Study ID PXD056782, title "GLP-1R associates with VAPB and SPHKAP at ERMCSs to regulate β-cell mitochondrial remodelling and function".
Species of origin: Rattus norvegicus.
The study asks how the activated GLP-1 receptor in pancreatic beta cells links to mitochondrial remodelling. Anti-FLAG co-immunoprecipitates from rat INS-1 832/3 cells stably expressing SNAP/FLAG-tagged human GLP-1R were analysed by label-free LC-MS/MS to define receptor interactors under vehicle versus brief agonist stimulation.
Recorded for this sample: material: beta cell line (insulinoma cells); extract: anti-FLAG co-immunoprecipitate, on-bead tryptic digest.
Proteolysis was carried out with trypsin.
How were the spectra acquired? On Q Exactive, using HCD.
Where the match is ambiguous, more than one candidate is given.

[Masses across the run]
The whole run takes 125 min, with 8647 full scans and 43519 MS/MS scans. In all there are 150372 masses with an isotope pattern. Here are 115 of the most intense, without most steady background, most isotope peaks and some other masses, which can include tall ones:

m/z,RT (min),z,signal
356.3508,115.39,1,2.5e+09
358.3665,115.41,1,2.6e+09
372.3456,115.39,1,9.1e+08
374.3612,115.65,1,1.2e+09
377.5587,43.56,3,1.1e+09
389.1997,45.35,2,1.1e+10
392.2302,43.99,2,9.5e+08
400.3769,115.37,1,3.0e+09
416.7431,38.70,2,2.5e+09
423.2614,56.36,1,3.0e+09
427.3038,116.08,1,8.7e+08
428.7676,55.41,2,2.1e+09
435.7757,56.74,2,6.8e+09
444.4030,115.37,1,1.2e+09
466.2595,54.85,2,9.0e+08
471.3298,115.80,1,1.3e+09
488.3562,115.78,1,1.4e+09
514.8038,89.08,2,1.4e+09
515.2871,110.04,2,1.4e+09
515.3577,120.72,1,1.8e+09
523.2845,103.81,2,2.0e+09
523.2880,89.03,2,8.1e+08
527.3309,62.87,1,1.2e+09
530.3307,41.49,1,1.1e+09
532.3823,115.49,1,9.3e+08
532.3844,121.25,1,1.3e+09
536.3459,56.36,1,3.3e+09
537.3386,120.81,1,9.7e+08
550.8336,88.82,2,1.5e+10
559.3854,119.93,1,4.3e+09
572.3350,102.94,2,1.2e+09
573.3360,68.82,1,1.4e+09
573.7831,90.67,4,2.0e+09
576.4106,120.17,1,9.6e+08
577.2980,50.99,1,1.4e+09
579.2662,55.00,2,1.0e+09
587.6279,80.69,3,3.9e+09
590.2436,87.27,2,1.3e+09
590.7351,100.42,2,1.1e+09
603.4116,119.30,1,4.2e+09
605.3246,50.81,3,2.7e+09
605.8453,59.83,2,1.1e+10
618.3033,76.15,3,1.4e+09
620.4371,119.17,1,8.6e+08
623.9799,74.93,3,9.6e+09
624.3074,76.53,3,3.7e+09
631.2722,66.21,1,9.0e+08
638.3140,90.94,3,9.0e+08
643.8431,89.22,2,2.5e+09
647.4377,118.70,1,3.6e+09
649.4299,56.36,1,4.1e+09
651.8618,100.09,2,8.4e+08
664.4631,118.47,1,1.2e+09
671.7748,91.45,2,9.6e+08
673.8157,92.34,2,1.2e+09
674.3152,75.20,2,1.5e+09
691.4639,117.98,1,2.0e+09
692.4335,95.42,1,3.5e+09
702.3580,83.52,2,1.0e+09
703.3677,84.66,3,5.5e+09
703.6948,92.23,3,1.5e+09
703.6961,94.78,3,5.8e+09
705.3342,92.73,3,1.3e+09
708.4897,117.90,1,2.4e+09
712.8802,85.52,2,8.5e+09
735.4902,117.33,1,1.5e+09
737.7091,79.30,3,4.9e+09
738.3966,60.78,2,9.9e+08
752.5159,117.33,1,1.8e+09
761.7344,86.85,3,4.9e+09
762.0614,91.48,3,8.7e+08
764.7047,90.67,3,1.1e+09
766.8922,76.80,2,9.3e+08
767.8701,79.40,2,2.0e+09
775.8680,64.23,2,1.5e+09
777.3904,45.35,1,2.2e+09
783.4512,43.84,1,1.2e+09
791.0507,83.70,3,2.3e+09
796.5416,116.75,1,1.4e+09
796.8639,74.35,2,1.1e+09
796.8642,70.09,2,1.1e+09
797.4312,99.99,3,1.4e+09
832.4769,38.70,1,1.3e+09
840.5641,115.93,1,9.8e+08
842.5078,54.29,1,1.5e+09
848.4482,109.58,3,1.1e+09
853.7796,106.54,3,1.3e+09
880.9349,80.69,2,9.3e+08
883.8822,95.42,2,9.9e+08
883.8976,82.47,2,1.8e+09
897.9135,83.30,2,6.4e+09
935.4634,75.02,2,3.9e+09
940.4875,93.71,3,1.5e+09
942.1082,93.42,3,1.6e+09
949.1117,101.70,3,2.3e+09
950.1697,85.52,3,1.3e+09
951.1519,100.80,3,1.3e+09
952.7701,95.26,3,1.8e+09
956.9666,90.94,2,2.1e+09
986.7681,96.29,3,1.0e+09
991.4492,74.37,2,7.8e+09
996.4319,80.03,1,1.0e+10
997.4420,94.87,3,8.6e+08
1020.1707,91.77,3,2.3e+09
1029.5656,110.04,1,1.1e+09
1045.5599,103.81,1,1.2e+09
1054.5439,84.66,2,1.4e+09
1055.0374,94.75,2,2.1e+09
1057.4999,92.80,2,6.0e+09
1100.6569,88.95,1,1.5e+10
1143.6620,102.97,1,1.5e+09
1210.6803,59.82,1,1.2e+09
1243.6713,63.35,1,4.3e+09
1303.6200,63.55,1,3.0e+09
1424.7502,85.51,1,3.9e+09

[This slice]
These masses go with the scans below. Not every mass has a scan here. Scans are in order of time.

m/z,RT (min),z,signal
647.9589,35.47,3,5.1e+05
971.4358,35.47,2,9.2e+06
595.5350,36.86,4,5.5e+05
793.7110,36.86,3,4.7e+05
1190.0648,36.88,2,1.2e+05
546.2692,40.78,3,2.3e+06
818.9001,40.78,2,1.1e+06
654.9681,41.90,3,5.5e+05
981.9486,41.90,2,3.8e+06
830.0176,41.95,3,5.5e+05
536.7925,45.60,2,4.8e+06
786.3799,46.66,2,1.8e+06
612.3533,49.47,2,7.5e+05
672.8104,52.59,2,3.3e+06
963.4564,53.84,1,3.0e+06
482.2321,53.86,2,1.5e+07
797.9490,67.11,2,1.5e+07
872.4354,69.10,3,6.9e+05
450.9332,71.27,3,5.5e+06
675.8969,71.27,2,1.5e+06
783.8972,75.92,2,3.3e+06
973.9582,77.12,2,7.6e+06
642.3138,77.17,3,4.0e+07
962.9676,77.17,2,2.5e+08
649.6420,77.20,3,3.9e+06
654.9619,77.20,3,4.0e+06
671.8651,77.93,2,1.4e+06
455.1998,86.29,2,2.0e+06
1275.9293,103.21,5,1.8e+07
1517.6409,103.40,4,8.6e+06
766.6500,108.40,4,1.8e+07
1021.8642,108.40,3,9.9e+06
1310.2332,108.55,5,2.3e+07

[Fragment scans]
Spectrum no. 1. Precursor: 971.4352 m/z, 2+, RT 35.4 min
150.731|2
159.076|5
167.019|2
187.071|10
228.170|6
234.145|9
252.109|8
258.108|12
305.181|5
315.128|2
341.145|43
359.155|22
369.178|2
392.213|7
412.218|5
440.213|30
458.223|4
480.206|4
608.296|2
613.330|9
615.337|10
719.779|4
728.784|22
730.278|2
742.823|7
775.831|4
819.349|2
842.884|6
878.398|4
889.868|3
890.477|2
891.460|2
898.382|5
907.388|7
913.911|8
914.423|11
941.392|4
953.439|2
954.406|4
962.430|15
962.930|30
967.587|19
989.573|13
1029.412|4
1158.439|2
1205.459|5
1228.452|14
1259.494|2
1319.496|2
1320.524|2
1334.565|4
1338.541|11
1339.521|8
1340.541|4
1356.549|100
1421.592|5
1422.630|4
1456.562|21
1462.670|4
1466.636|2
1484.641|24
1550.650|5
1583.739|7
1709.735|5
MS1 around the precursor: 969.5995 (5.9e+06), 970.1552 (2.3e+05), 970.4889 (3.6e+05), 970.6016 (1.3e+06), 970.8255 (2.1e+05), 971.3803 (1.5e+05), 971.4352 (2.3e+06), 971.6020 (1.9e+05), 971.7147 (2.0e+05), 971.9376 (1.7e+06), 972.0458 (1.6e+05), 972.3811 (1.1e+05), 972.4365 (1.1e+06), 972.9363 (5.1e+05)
Leading candidate: DAATVKPTENNEEESASK, carrying a sodium ion in place of a proton (+21.982 Da) at an undetermined site (very likely)
Interpreted peaks: a2 (159.076) | b2 (187.071) | int VK (228.170) | y2 (234.145) | b3 (258.108) | y3 (305.181) | b4-H2O (341.145) | b4 (359.155) | y4 (392.213) | b5-H2O (440.213) | b5 (458.223) | y13++ (742.823) | b14++ (775.831) | b15++ (819.349) | y15++ (842.884) | y16++ (878.398) | b17-NH3++ (889.868) | b17++ (898.382) | y17++ (913.911) | p-H2O++ (962.430) | p-NH3++ (962.930) | y9 (1029.412) | y10 (1158.439) | y11 (1259.494) | y12-H2O (1338.541) | y12-NH3 (1339.521) | y12 (1356.549) | y13-H2O (1466.636) | y13 (1484.641) | b14 (1550.650)

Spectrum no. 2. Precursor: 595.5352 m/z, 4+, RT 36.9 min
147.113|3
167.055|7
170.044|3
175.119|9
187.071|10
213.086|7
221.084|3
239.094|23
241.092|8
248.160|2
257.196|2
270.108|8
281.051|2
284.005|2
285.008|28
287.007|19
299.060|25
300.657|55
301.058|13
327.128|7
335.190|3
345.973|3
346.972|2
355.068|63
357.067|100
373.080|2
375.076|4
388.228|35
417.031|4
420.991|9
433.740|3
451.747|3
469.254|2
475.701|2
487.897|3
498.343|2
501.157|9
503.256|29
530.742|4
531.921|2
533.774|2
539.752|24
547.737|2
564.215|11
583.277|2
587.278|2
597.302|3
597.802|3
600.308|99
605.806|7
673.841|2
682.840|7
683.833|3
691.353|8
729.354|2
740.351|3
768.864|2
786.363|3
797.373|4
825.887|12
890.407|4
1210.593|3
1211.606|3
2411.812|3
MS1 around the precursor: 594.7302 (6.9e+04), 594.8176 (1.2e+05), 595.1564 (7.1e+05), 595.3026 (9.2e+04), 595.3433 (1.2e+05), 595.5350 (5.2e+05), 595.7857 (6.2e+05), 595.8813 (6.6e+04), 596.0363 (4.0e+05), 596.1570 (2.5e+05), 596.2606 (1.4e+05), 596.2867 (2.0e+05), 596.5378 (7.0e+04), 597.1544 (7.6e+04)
Leading candidate: KKPAPDTQAESGPGDGGGEPDGGVR (near certain)
Interpreted peaks: y1 (175.119) | b2 (257.196) | int PGD (270.108) | y6++ (300.657) | int GPGD (327.128) | y4 (388.228) | b8++ (433.740) | b9++ (469.254) | y5 (503.256) | b17+++ (531.921) | b10++ (533.774) | y6-NH3 (583.277) | y6 (600.308) | b12++ (605.806) | b14-H2O++ (673.841) | b14++ (682.840) | y7 (729.354) | b15++ (740.351) | b16++ (768.864) | y8 (786.363) | b17++ (797.373) | b18++ (825.887) | b19++ (890.407) | b12 (1210.593) | b12 M+1 (1211.606)

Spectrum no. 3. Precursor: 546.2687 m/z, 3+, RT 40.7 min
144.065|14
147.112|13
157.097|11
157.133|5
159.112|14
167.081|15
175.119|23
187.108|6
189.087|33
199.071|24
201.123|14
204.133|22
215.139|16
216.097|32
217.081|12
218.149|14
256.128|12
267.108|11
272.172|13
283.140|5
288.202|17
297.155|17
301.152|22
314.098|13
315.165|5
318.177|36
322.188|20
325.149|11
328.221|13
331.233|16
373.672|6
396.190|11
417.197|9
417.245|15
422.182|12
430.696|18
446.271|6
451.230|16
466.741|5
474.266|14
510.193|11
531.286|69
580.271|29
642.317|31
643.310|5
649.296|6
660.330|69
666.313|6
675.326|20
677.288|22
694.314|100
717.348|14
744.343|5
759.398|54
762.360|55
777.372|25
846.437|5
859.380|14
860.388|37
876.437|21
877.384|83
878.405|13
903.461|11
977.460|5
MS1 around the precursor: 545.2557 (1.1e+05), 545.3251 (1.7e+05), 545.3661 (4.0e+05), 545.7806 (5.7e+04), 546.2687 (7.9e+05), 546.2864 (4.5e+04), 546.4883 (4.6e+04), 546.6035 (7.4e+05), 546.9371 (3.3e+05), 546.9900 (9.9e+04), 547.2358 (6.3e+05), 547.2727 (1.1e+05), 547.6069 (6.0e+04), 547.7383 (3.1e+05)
Leading candidate: AIHEENPSVEGGVNGK (near certain)
Interpreted peaks: y1 (147.112) | int GV (157.097) | a2 (157.133) | y2-NH3 (187.108) | y2 (204.133) | int HE (267.108) | y3-NH3 (301.152) | y3 (318.177) | b3 (322.188) | b7++ (396.190) | y4 (417.245) | b8-H2O++ (430.696) | b4 (451.230) | y5 (474.266) | int HEEN (510.193) | y6 (531.286) | b5 (580.271) | y7-H2O (642.317) | y7-NH3 (643.310) | y13-H2O++ (649.296) | y7 (660.330) | b6-NH3 (677.288) | b6 (694.314) | y8 (759.398) | y9 (846.437) | b8-H2O (860.388) | b8 (878.405) | b9 (977.460)

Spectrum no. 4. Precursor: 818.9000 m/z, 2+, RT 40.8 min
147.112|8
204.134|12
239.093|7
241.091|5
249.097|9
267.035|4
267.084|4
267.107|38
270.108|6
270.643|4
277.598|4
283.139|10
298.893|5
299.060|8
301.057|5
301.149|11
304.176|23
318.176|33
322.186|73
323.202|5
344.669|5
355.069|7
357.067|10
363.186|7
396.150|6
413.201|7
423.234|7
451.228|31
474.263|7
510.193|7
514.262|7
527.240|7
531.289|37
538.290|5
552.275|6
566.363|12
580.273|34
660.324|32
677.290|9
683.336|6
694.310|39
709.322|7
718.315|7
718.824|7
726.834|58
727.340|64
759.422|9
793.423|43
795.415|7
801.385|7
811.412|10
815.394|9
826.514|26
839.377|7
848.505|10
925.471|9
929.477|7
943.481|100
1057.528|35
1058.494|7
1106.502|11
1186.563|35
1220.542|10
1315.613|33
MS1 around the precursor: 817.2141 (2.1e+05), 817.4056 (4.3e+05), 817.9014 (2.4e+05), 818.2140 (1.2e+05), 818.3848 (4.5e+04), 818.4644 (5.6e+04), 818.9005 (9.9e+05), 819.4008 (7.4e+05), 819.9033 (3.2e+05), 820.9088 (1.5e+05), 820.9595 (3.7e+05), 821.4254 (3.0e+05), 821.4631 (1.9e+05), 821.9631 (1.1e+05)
The same neutral mass as scan 3, in a different charge state and at about the same time. The peaks in common include that scan's b5, b6, y1, y2, y3, y5, y6 and y7.
Leading candidate: AIHEENPSVEGGVNGK (near certain)
Interpreted peaks: y1 (147.112) | y2 (204.134) | int HE-H2O (249.097) | int HE (267.107) | y3-NH3 (301.149) | b3-H2O (304.176) | y3 (318.176) | b3 (322.186) | int HEE (396.150) | int PSVE (413.201) | a4 (423.234) | b4 (451.228) | y5 (474.263) | int HEEN (510.193) | y6-NH3 (514.262) | int PSVEGG (527.240) | y6 (531.289) | a5 (552.275) | b5 (580.273) | y7 (660.324) | b6-NH3 (677.290) | b6 (694.310) | y14-NH3++ (718.315) | y14++ (726.834) | y14++ M+1 (727.340) | y10-H2O (925.471) | y10 (943.481) | y11 (1057.528) | b10 (1106.502) | y12 (1186.563) | b12 (1220.542) | y13 (1315.613)

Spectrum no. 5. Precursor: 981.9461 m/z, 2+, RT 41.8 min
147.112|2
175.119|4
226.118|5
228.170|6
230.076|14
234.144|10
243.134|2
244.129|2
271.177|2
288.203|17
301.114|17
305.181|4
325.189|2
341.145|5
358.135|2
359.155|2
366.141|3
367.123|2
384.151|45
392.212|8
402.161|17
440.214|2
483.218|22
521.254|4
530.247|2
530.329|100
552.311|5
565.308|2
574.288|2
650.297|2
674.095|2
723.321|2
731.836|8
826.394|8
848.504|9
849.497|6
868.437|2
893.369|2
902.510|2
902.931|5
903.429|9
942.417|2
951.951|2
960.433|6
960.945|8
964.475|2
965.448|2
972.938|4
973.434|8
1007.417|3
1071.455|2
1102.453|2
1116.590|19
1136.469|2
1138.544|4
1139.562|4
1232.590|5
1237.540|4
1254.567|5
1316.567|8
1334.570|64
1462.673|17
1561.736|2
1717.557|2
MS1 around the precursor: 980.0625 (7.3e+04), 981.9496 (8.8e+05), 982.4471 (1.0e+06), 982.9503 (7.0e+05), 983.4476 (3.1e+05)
Compared with scan 1, the neutral mass is about 21.02 Da heavier. Recurring here: that scan's y2, y3 and y4.
Leading candidate: [+43.0058]-DAATVKPTENNEEESASK (very likely)
Interpreted peaks: y1 (147.112) | int AAT-H2O (226.118) | int VK (228.170) | b2 (230.076) | y2 (234.144) | int AAT (244.129) | b3 (301.114) | y3 (305.181) | int ENN (358.135) | b4-H2O (384.151) | y4 (392.212) | b4 (402.161) | b5-H2O (483.218) | y5 (521.254) | y6 (650.297) | y13-NH3++ (723.321) | y13++ (731.836) | y17++ (902.931) | y17++ M+1 (903.429) | p-H2O++ (972.938) | p-NH3++ (973.434) | y9 (1007.417) | y10 (1136.469) | y12-H2O (1316.567) | y12 (1334.570) | y13 (1462.673) | y14 (1561.736)

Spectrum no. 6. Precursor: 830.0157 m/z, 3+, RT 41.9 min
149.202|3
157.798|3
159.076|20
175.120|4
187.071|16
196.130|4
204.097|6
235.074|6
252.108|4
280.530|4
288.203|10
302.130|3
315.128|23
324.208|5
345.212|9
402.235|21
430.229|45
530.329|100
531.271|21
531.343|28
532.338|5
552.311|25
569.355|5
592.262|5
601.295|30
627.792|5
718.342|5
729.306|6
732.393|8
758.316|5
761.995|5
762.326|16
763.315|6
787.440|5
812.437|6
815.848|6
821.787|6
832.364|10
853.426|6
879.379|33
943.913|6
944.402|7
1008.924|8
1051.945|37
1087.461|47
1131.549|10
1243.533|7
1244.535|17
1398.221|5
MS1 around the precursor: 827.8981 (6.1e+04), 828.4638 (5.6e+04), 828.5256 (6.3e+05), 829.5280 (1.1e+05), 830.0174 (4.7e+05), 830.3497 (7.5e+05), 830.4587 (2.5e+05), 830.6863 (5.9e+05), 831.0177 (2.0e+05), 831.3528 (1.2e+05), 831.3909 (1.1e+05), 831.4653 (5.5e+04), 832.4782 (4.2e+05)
Leading candidate: DAQASEEGADRN[+0.9840]GGPAEDADEGPTK (very likely)
Interpreted peaks: a2 (159.076) | b2 (187.071) | b3 (315.128) | y3 (345.212) | y4 (402.235) | y5 (531.271) | y8 (832.364) | y18++ (879.379) | y19++ (943.913) | y9-NH3 (944.402) | y21++ (1051.945) | y22++ (1087.461) | y13 (1243.533)

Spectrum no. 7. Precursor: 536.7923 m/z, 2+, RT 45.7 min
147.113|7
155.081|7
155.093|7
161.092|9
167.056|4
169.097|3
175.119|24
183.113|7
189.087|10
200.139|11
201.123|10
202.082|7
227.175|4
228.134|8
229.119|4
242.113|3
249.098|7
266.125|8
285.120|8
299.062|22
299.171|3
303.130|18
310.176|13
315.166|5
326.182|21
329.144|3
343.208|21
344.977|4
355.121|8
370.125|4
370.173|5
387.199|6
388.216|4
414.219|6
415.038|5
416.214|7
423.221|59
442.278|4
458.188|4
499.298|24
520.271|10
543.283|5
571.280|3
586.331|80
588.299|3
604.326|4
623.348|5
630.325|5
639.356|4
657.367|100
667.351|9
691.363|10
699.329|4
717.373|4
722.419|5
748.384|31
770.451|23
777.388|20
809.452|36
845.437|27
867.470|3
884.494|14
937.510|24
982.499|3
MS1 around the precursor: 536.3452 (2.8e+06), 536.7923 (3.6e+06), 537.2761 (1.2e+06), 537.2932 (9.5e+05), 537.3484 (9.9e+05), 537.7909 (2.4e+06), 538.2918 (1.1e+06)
Leading candidate: TSNLASGVPAR (near certain)
Interpreted peaks: a2 (161.092) | int PA (169.097) | y1 (175.119) | b2 (189.087) | int NL-CO (200.139) | int SN (202.082) | int NL (228.134) | b3-H2O (285.120) | int NLA (299.171) | b3 (303.130) | int SNL (315.166) | y3-NH3 (326.182) | y3 (343.208) | a4 (388.216) | b4 (416.214) | y4 (442.278) | y5 (499.298) | y6 (586.331) | y7-H2O (639.356) | y7 (657.367) | y8 (770.451) | y9-NH3 (867.470) | y9 (884.494)

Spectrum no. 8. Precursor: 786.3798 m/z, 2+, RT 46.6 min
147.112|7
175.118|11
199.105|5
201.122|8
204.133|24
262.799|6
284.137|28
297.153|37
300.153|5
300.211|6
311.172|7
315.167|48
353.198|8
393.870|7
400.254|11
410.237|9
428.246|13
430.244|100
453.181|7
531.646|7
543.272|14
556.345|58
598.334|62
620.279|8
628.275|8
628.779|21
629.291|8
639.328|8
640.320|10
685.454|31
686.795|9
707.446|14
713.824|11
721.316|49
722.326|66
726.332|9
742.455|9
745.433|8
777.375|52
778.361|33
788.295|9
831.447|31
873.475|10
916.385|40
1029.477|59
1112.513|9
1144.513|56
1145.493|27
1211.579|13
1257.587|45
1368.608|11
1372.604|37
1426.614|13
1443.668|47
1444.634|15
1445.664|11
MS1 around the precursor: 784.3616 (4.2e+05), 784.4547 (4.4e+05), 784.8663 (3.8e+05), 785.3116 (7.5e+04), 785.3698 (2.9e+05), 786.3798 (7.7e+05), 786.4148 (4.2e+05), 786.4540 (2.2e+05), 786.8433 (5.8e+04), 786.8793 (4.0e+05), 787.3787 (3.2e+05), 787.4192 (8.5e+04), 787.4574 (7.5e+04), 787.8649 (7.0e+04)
Leading candidate: KADIDLSSGSSGVEGK + a sodium ion in place of a proton (+21.982 Da) (site open) (very likely)
Interpreted peaks: y1 (147.112) | int LS (201.122) | y2 (204.133) | b3-H2O (297.153) | int ADI (300.153) | b3 (315.167) | a4 (400.254) | b4-H2O (410.237) | b4 (428.246) | b5 (543.272) | y13-H2O++ (620.279) | y13++ (629.291) | b6-NH3 (639.328) | y14++ (686.795) | y15-NH3++ (713.824) | y15++ (722.326) | p-H2O++ (777.375) | y10 (916.385) | y11 (1029.477) | y12 (1144.513) | y13 (1257.587) | b14 (1368.608) | y14 (1372.604) | y15-NH3 (1426.614) | y15 (1443.668)

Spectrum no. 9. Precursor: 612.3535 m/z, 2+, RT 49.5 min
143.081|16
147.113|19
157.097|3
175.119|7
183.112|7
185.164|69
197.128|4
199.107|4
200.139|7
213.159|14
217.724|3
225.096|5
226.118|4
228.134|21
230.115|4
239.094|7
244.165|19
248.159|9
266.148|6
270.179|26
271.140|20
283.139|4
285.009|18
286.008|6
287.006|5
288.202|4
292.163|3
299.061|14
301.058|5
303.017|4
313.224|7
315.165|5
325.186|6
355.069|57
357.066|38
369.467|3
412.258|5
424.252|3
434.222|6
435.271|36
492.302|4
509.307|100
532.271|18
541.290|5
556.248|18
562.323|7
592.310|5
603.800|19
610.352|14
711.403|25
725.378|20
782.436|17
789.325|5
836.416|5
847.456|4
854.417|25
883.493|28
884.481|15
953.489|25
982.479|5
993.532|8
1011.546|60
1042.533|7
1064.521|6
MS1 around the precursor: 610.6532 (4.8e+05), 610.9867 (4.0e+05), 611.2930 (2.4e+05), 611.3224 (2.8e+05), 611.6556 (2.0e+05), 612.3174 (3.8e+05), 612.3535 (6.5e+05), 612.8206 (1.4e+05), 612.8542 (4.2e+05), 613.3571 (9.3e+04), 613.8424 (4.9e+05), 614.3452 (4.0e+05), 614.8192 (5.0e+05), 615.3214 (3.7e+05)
Leading candidate: LVGATATTPPAPK (near certain)
Interpreted peaks: y1 (147.113) | int VG (157.097) | a2 (185.164) | int TP (199.107) | b2 (213.159) | int VGA (228.134) | int GAT (230.115) | y2 (244.165) | int PPA (266.148) | b3 (270.179) | y4 (412.258) | b5-H2O (424.252) | y5 (509.307) | y6 (610.352) | y7 (711.403) | y8 (782.436) | y9 (883.493) | y11-H2O (993.532) | y11 (1011.546)

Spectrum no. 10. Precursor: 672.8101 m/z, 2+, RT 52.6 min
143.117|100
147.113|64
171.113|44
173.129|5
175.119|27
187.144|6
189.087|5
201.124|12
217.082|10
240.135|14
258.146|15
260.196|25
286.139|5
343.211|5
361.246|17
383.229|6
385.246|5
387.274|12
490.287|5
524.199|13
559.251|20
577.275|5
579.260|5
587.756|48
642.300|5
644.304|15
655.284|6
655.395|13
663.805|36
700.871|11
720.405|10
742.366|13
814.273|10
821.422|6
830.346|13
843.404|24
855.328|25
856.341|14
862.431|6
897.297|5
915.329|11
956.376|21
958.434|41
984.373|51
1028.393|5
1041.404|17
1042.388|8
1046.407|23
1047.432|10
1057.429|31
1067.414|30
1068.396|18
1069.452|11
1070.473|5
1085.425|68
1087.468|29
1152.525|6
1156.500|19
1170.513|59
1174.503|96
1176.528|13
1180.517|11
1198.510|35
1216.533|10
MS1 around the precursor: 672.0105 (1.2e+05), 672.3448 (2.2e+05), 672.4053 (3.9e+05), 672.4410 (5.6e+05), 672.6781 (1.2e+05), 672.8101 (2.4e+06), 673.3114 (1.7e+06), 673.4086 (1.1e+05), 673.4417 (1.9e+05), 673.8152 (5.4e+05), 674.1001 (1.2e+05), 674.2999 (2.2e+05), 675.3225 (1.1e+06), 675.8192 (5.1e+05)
Leading candidate: GLSEDTTEETLK, carrying a sodium ion in place of a proton (+21.982 Da) at an undetermined site (very likely)
Interpreted peaks: a2 (143.117) | y1 (147.113) | b2 (171.113) | int LS-CO (173.129) | int SE-CO (189.087) | int LS (201.124) | int SE (217.082) | b3-H2O (240.135) | b3 (258.146) | y2 (260.196) | y3 (361.246) | y4 (490.287) | y10++ (587.756) | y11++ (644.304) | p-H2O++ (663.805) | y6 (742.366) | y7 (843.404) | b8 (855.328) | a9 (956.376) | y8 (958.434) | b9 (984.373) | a10 (1057.429) | b10-H2O (1067.414) | y9-H2O (1069.452) | b10 (1085.425) | y9 (1087.468) | y10-H2O (1156.500) | a11 (1170.513) | y10 (1174.503) | b11 (1198.510)

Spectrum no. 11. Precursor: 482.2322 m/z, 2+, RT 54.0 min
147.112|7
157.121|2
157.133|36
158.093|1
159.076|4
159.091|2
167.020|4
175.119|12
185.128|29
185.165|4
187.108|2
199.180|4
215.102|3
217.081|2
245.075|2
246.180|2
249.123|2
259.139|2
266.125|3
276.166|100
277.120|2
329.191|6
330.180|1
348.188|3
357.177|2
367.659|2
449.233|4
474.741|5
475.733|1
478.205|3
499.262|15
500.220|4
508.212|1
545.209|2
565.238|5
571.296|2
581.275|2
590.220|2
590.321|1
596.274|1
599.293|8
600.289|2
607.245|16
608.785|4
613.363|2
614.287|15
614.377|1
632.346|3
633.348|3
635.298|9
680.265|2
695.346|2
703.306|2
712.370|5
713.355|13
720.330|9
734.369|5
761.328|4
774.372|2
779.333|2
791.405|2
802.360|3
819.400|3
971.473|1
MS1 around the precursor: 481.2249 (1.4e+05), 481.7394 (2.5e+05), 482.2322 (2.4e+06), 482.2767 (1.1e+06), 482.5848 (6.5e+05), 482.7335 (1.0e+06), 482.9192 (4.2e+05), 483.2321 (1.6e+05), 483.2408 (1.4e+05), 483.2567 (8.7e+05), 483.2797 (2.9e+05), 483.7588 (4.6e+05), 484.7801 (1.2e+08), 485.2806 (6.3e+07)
Leading candidate: ALVDGPC[+31.9898]TR (very likely)
Interpreted peaks: a2 (157.133) | y1-NH3 (158.093) | y1 (175.119) | b2 (185.128) | int VD-CO (187.108) | int VD (215.102) | y2-NH3 (259.139) | y2 (276.166) | y4 (508.212) | y5 (565.238) | y6 (680.265) | y7-H2O (761.328) | y7 (779.333)

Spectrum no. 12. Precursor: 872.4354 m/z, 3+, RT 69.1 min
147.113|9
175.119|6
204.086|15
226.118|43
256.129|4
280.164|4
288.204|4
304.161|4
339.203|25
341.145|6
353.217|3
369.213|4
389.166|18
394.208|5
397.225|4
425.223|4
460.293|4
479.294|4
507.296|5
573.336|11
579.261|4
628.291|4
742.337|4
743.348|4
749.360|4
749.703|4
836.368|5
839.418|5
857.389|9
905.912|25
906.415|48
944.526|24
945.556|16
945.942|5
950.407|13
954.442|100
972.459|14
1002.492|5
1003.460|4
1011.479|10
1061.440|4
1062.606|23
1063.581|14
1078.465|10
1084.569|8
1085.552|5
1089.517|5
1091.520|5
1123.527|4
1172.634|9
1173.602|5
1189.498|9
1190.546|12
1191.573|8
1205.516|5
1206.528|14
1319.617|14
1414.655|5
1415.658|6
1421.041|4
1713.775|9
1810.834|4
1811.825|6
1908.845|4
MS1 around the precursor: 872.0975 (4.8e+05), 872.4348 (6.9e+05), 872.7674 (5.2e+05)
Leading candidate: LSPAPQLPPPSDSHTSYYSESVVR selected as M+1 (very likely)
Interpreted peaks: y1 (175.119) | int SPA (256.129) | b3-H2O (280.164) | int PQL (339.203) | b4 (369.213) | int PAPQ (394.208) | y4 (460.293) | int PAPQL (507.296) | y7 (839.418) | y15++ (857.389) | y16++ (905.912) | y16++ M+1 (906.415) | y17-NH3++ (945.942) | y17++ (954.442) | y8 (1002.492) | y9 (1089.517) | y20++ (1123.527) | y10 (1190.546) | y12 (1414.655) | y12 M+1 (1415.658) | y15 (1713.775) | y16 (1810.834) | y16 M+1 (1811.825)

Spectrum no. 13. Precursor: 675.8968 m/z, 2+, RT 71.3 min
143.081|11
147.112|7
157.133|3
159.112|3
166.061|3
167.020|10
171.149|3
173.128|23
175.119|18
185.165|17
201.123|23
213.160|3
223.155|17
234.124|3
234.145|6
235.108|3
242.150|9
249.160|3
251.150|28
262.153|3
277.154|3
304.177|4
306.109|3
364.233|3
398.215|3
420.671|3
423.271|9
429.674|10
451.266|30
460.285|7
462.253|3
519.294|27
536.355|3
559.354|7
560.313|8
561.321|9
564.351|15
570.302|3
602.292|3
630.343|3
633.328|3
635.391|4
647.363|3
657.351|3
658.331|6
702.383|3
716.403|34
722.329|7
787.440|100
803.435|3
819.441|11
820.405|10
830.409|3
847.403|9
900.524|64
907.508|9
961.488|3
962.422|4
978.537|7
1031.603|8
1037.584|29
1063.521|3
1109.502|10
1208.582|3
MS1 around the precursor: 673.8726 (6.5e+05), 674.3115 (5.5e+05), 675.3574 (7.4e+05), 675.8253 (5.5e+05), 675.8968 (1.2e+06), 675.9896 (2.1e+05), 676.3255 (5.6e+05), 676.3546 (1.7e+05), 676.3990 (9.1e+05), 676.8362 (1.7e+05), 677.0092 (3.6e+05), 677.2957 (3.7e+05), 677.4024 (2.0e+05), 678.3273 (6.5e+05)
Leading candidate: SLIHLAGVSLGQR (near certain)
Interpreted peaks: a2 (173.128) | y1 (175.119) | b2 (201.123) | int IH-CO (223.155) | int LAG (242.150) | int IH (251.150) | int LIH (364.233) | a4 (423.271) | b4 (451.266) | y10++ (519.294) | a5 (536.355) | y5 (560.313) | b5 (564.351) | b6 (635.391) | y7 (716.403) | y8 (787.440) | y9 (900.524) | y10 (1037.584)

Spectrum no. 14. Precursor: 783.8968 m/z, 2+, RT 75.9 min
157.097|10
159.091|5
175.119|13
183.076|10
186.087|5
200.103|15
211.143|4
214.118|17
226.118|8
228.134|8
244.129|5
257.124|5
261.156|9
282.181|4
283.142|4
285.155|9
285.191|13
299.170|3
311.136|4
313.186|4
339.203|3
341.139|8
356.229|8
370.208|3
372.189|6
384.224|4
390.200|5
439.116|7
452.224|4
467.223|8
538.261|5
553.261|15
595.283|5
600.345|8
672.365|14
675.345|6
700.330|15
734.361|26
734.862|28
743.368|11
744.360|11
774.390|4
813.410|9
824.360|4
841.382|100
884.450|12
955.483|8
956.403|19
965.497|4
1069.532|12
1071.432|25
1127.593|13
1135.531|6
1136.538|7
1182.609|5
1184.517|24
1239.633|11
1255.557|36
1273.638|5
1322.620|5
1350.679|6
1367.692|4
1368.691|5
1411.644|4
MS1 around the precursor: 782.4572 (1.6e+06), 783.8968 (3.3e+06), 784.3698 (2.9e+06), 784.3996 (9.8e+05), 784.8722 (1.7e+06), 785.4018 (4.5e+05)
Leading candidate: AQQGLNAALFYENK (near certain)
Interpreted peaks: b2-NH3 (183.076) | b2 (200.103) | y2-NH3 (244.129) | int NAA (257.124) | y2 (261.156) | int GLN (285.155) | int QGL (299.170) | b3-NH3 (311.136) | int LNAA (370.208) | y3-H2O (372.189) | y3 (390.200) | y4 (553.261) | b6-NH3 (595.283) | y12-H2O++ (675.345) | y5 (700.330) | y6 (813.410) | y7 (884.450) | y8 (955.483) | y9 (1069.532) | y10 (1182.609) | y11 (1239.633) | y12 (1367.692) | y12 M+1 (1368.691)

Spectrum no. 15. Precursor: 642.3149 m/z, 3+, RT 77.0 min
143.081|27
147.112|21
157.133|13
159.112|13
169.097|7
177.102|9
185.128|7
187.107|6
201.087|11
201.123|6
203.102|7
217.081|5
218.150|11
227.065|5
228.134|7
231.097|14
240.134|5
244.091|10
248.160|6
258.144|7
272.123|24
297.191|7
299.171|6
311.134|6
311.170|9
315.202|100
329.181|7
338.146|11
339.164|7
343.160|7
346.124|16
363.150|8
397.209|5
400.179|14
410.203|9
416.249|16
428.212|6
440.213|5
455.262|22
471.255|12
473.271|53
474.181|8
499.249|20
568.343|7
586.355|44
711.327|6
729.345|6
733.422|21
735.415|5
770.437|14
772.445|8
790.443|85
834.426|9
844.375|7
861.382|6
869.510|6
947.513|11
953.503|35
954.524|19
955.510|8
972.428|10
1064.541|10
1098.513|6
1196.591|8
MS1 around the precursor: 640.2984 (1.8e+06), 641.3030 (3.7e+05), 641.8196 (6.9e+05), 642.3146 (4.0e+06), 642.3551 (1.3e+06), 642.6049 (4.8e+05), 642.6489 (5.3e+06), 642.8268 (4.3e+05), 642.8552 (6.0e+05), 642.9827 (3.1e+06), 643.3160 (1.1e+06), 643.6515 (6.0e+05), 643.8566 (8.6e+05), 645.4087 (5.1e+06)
Leading candidate: AAEAGVTEDQYGFLGTPAK (near certain)
Interpreted peaks: b2 (143.081) | y1 (147.112) | int PA (169.097) | int AE (201.087) | y2-NH3 (201.123) | int TE-CO (203.102) | y2 (218.150) | y5-H2O++ (228.134) | int TE (231.097) | int GVT-H2O (240.134) | int DQ (244.091) | int GVT (258.144) | b3 (272.123) | y3-H2O (297.191) | y3 (315.202) | int AGVT (329.181) | b4 (343.160) | int TED (346.124) | b5 (400.179) | y4 (416.249) | y5-H2O (455.262) | a6 (471.255) | y5 (473.271) | int TEDQ (474.181) | b6 (499.249) | y6-H2O (568.343) | y6 (586.355) | b8-H2O (711.327) | b8 (729.345) | y7 (733.422) | y8 (790.443) | y9 (953.503) | b10 (972.428) | y10-NH3 (1064.541) | y11 (1196.591)

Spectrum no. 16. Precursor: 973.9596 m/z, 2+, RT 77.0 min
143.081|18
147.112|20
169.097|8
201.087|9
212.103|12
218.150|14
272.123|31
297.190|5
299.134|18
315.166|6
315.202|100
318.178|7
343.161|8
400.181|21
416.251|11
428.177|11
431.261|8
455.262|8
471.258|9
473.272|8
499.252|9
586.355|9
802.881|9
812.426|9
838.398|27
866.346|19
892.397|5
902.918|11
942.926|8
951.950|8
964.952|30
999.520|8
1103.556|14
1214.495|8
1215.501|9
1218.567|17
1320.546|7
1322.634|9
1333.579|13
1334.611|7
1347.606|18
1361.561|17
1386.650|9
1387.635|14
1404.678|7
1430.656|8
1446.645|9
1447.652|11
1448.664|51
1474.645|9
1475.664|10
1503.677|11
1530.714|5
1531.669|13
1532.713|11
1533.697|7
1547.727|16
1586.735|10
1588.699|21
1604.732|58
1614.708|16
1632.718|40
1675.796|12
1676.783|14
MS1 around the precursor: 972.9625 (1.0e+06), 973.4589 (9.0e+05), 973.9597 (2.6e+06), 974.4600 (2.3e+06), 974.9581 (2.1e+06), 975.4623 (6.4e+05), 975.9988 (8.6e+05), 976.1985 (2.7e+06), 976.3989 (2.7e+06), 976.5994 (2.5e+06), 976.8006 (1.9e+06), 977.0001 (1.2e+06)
Relative to scan 15, the neutral mass is about 21.98 Da heavier. Shared peaks include that scan's b5, b6, y1, y2, y3, y4, y5 and y6. Moved by the same mass: that scan's y11 to 1218.567.
Leading candidate: AAEAGVTEDQYGFLGTPAK plus a sodium ion in place of a proton (+21.982 Da), site not determined (very likely)
Interpreted peaks: b2 (143.081) | y1 (147.112) | int PA (169.097) | int AE (201.087) | y2 (218.150) | b3 (272.123) | y3-H2O (297.190) | a4 (315.166) | y3 (315.202) | b4 (343.161) | b5 (400.181) | y4 (416.251) | y5-H2O (455.262) | a6 (471.258) | y5 (473.272) | b6 (499.252) | y6 (586.355) | y15++ (802.881) | y16++ (838.398) | b9 (866.346) | y17++ (902.918) | p-H2O++ (964.952) | b12 (1214.495) | b12 M+1 (1215.501) | y11 (1218.567) | y12 (1347.606) | b13 (1361.561) | y13-H2O (1430.656) | a14 (1446.645) | a14 M+1 (1447.652) | y13 (1448.664) | b14 (1474.645) | a15 (1503.677) | y14-NH3 (1530.714) | b15 (1531.669) | y14 (1547.727) | y15-H2O (1586.735) | b16-H2O (1614.708) | b16 (1632.718) | y16 (1675.796)

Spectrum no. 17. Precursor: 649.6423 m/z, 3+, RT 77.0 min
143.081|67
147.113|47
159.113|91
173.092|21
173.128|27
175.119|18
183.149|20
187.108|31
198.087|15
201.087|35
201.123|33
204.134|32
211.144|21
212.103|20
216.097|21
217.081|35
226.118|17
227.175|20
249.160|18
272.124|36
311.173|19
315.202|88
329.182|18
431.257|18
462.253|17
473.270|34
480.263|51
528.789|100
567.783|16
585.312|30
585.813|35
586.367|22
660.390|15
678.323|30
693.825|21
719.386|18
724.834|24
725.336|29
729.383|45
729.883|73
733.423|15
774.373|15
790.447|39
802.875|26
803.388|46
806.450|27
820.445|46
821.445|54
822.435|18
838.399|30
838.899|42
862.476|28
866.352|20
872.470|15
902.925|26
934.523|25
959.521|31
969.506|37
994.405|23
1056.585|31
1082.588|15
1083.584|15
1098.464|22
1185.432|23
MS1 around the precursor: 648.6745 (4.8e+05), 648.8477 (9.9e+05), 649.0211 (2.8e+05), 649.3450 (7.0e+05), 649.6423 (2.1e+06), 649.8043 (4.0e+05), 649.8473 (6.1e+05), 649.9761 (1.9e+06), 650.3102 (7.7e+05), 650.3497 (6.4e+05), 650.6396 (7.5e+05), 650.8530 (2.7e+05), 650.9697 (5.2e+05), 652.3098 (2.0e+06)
The same neutral mass as scan 16, at another charge and at about the same time. Recurring here: scan 16's b3, b9, y1, y3, y5, y15++, y16++ and y17++.
Leading candidate: AAEAGVTEDQYGFLGTPAK plus a sodium ion in place of a proton (+21.982 Da), site not determined (very likely)
Interpreted peaks: b2 (143.081) | y1 (147.113) | y2-NH3 (201.123) | b3 (272.124) | y3 (315.202) | int AGVT (329.182) | y5 (473.270) | y13++ (724.834) | y13++ M+1 (725.336) | y7 (733.423) | y14++ (774.373) | y8 (790.447) | y15++ (802.875) | y16++ (838.399) | y16++ M+1 (838.899) | b9 (866.352) | y17++ (902.925) | b10 (994.405)

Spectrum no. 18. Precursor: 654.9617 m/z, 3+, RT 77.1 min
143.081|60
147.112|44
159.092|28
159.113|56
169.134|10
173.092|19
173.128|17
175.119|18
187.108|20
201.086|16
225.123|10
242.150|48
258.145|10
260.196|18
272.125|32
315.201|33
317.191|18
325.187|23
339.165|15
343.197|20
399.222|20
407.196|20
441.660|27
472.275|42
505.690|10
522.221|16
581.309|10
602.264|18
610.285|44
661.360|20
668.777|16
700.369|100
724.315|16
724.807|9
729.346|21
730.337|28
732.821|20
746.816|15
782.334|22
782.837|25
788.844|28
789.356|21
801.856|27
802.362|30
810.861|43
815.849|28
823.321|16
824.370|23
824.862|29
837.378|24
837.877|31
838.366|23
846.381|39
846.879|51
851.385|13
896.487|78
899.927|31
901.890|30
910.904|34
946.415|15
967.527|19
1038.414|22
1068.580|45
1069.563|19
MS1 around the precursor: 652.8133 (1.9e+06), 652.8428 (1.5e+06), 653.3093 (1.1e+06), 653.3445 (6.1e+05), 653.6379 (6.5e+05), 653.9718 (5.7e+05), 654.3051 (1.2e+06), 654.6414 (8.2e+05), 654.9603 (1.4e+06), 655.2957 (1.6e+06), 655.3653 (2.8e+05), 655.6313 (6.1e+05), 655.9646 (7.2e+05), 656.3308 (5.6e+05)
Leading candidate: AAEAGVTEDQYGFLGTPAK and a calcium ion in place of two protons (+37.947 Da), position not fixed by the fragments (toss-up)
Interpreted peaks: b2 (143.081) | y1 (147.112) | int GVT (258.145) | b3 (272.125) | y3 (315.201) | y4-NH3 (399.222) | y13-NH3++ (724.315) | b8 (729.346) | y13++ (732.821) | y15-H2O++ (801.856) | y15-NH3++ (802.362) | y15++ (810.861) | y16-H2O++ (837.378) | y16-NH3++ (837.877) | y16++ (846.381) | y16++ M+1 (846.879) | y17-H2O++ (901.890) | y17++ (910.904) | y18++ (946.415)

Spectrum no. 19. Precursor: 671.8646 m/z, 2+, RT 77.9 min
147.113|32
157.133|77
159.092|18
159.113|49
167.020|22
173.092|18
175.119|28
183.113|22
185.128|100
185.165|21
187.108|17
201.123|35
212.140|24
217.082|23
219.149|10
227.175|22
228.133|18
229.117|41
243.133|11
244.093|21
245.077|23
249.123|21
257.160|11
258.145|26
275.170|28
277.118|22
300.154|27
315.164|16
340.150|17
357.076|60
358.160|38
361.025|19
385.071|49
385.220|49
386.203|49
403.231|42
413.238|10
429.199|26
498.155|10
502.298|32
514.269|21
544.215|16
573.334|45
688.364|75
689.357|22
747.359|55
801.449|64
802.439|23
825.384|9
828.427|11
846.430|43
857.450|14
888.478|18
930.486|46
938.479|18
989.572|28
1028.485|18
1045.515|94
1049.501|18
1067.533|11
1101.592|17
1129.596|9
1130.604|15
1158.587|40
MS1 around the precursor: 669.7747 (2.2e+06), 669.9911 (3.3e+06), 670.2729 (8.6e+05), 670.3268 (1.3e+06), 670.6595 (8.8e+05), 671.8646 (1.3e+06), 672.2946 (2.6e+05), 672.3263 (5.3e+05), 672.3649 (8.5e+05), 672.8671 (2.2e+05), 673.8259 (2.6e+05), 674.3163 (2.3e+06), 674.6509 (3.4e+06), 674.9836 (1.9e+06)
Leading candidate: LALDELDAVQQK (near certain)
Interpreted peaks: y1 (147.113) | a2 (157.133) | b2 (185.128) | int LD-CO (201.123) | int DE-CO (217.082) | int VQ (228.133) | int LD (229.117) | int EL (243.133) | int DE (245.077) | y2-H2O (257.160) | y2-NH3 (258.145) | y2 (275.170) | int ALD (300.154) | int LDE-H2O (340.150) | int LDE (358.160) | y3-H2O (385.220) | y3-NH3 (386.203) | y3 (403.231) | b4 (413.238) | int ALDE (429.199) | y4 (502.298) | y5 (573.334) | y6 (688.364) | y7 (801.449) | y8 (930.486) | y9-NH3 (1028.485) | y9 (1045.515) | y10 (1158.587)

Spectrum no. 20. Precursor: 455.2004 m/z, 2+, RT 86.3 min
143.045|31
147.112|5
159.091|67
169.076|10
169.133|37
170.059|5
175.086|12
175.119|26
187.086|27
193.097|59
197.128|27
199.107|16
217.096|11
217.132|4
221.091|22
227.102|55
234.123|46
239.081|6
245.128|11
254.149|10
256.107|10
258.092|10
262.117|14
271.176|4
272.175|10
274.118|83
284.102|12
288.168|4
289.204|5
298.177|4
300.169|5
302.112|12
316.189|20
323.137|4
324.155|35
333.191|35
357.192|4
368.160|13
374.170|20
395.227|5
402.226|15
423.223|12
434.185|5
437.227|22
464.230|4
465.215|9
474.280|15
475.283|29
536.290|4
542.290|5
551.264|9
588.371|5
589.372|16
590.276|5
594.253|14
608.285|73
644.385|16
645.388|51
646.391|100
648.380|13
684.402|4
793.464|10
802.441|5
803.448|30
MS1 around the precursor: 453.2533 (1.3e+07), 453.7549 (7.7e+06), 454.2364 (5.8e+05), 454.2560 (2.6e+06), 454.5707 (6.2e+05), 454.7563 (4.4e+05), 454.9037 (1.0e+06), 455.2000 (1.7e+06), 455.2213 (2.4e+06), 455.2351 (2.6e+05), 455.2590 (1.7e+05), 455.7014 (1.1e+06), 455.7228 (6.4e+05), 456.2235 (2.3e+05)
Leading candidate: DWGSMWK (very likely)
Interpreted peaks: y1 (147.112) | W immonium (159.091) | a2 (274.118) | b2-H2O (284.102) | b2 (302.112) | y2 (333.191) | y3 (464.230) | y4 (551.264) | y5-H2O (590.276) | y5 (608.285)

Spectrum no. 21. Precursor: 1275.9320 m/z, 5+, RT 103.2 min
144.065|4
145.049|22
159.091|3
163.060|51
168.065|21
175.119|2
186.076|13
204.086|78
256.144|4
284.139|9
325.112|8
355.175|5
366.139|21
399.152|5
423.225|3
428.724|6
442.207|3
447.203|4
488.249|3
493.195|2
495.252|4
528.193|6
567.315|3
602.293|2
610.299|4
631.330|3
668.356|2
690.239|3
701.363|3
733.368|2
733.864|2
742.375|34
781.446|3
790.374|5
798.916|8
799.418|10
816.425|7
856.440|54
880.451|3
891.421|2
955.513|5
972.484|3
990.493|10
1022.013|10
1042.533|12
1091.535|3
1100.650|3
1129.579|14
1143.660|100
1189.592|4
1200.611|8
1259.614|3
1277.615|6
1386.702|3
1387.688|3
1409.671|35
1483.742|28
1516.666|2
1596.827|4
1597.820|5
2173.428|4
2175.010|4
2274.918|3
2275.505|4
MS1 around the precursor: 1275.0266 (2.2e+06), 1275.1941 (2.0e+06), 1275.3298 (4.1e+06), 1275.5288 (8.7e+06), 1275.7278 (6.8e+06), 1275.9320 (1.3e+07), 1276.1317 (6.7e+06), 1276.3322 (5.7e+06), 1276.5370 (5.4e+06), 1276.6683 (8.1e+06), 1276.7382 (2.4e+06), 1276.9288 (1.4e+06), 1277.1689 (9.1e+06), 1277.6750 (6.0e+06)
Leading candidate: unknown

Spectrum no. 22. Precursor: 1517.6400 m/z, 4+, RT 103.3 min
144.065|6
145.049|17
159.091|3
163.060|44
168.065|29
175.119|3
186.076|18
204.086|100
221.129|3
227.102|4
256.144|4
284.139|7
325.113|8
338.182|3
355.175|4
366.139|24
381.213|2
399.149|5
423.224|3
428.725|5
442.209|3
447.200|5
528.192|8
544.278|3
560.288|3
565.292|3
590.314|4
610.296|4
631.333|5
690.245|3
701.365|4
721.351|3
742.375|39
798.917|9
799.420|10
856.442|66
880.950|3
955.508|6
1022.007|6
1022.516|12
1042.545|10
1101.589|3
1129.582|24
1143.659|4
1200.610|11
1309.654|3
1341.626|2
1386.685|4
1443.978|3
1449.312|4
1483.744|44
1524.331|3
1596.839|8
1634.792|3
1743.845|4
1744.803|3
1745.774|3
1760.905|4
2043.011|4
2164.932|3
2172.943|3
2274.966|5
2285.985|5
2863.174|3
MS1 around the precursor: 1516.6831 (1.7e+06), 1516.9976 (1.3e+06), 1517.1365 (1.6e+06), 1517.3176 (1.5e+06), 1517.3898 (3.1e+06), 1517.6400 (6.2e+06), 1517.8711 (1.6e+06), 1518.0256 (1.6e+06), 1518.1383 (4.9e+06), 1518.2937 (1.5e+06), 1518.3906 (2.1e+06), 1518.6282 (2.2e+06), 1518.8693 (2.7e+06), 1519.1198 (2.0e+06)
Leading candidate: unassigned

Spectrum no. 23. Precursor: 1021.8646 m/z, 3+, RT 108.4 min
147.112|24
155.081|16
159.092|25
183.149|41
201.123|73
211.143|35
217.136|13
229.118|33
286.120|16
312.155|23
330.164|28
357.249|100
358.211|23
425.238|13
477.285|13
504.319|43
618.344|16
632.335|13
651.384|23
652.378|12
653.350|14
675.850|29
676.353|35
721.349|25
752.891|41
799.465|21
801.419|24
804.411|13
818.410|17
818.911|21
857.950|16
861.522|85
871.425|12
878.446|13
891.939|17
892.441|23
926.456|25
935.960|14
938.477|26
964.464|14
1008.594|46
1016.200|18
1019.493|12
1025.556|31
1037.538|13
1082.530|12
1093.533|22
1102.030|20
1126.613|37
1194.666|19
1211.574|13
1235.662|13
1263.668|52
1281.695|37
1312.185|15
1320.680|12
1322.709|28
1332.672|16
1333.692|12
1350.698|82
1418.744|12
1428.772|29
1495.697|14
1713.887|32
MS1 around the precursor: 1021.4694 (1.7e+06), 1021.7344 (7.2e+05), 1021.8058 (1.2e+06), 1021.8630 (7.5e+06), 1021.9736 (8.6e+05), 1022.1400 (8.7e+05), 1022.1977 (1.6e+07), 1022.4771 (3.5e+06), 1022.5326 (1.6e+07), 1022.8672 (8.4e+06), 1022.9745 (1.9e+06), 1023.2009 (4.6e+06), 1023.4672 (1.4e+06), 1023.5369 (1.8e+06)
Leading candidate: DITLSIRPETHSPGMFSWFPIFFPIK (near certain)
Interpreted peaks: y1 (147.112) | int PG (155.081) | W immonium (159.092) | int PI-CO (183.149) | a2 (201.123) | int PI (211.143) | b2 (229.118) | int PGM (286.120) | b3-H2O (312.155) | b3 (330.164) | y3 (357.249) | int FPI (358.211) | b4-H2O (425.238) | y4 (504.319) | b11++ (632.335) | y5 (651.384) | b12++ (675.850) | b12++ M+1 (676.353) | b14++ (752.891) | b7 (799.465) | b15++ (818.410) | b15++ M+1 (818.911) | y7 (861.522) | b16++ (891.939) | y15-NH3++ (892.441) | b17-H2O++ (926.456) | y8 (1008.594) | p-NH3+++ (1016.200) | b18-H2O++ (1019.493) | b9 (1025.556) | b19-NH3++ (1093.533) | b19++ (1102.030) | b10 (1126.613) | y9 (1194.666) | b11 (1263.668) | y10 (1281.695) | a12 (1322.709) | b12-H2O (1332.672) | b12 (1350.698) | y11 (1428.772) | y14 (1713.887)

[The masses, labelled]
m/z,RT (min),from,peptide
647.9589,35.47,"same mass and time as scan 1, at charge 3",DAATVKPTENNEEESASK with a sodium ion in place of a proton (+21.982 Da) (unlocalised)
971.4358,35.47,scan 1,"DAATVKPTENNEEESASK and a sodium ion in place of a proton (+21.982 Da), position not fixed by the fragments"
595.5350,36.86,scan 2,KKPAPDTQAESGPGDGGGEPDGGVR
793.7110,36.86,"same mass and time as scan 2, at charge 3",KKPAPDTQAESGPGDGGGEPDGGVR
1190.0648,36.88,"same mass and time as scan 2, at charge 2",KKPAPDTQAESGPGDGGGEPDGGVR
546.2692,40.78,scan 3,AIHEENPSVEGGVNGK
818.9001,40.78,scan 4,AIHEENPSVEGGVNGK
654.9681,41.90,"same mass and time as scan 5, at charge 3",[+43.0058]-DAATVKPTENNEEESASK
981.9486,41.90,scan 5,[+43.0058]-DAATVKPTENNEEESASK
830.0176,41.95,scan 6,DAQASEEGADRN[+0.9840]GGPAEDADEGPTK
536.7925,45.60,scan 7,TSNLASGVPAR
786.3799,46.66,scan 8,"KADIDLSSGSSGVEGK, carrying a sodium ion in place of a proton (+21.982 Da) at an undetermined site"
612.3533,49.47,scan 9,LVGATATTPPAPK
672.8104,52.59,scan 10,"GLSEDTTEETLK plus a sodium ion in place of a proton (+21.982 Da), site not determined"
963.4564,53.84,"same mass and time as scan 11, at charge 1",ALVDGPC[+31.9898]TR
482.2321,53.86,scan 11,ALVDGPC[+31.9898]TR
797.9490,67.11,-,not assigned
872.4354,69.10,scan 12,LSPAPQLPPPSDSHTSYYSESVVR selected as M+1
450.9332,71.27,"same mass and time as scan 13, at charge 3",SLIHLAGVSLGQR
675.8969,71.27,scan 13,SLIHLAGVSLGQR
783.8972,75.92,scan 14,AQQGLNAALFYENK
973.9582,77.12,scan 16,AAEAGVTEDQYGFLGTPAK with a sodium ion in place of a proton (+21.982 Da) (unlocalised)
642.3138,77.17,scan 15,AAEAGVTEDQYGFLGTPAK
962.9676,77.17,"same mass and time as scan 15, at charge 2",AAEAGVTEDQYGFLGTPAK
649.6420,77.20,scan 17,AAEAGVTEDQYGFLGTPAK + a sodium ion in place of a proton (+21.982 Da) (site open)
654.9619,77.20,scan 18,AAEAGVTEDQYGFLGTPAK + a calcium ion in place of two protons (+37.947 Da) (site open) (only a guess)
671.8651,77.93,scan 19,LALDELDAVQQK
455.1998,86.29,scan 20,DWGSMWK
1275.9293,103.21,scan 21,not assigned
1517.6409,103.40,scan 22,not assigned
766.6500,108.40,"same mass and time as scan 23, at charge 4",DITLSIRPETHSPGMFSWFPIFFPIK
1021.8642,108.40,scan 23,DITLSIRPETHSPGMFSWFPIFFPIK
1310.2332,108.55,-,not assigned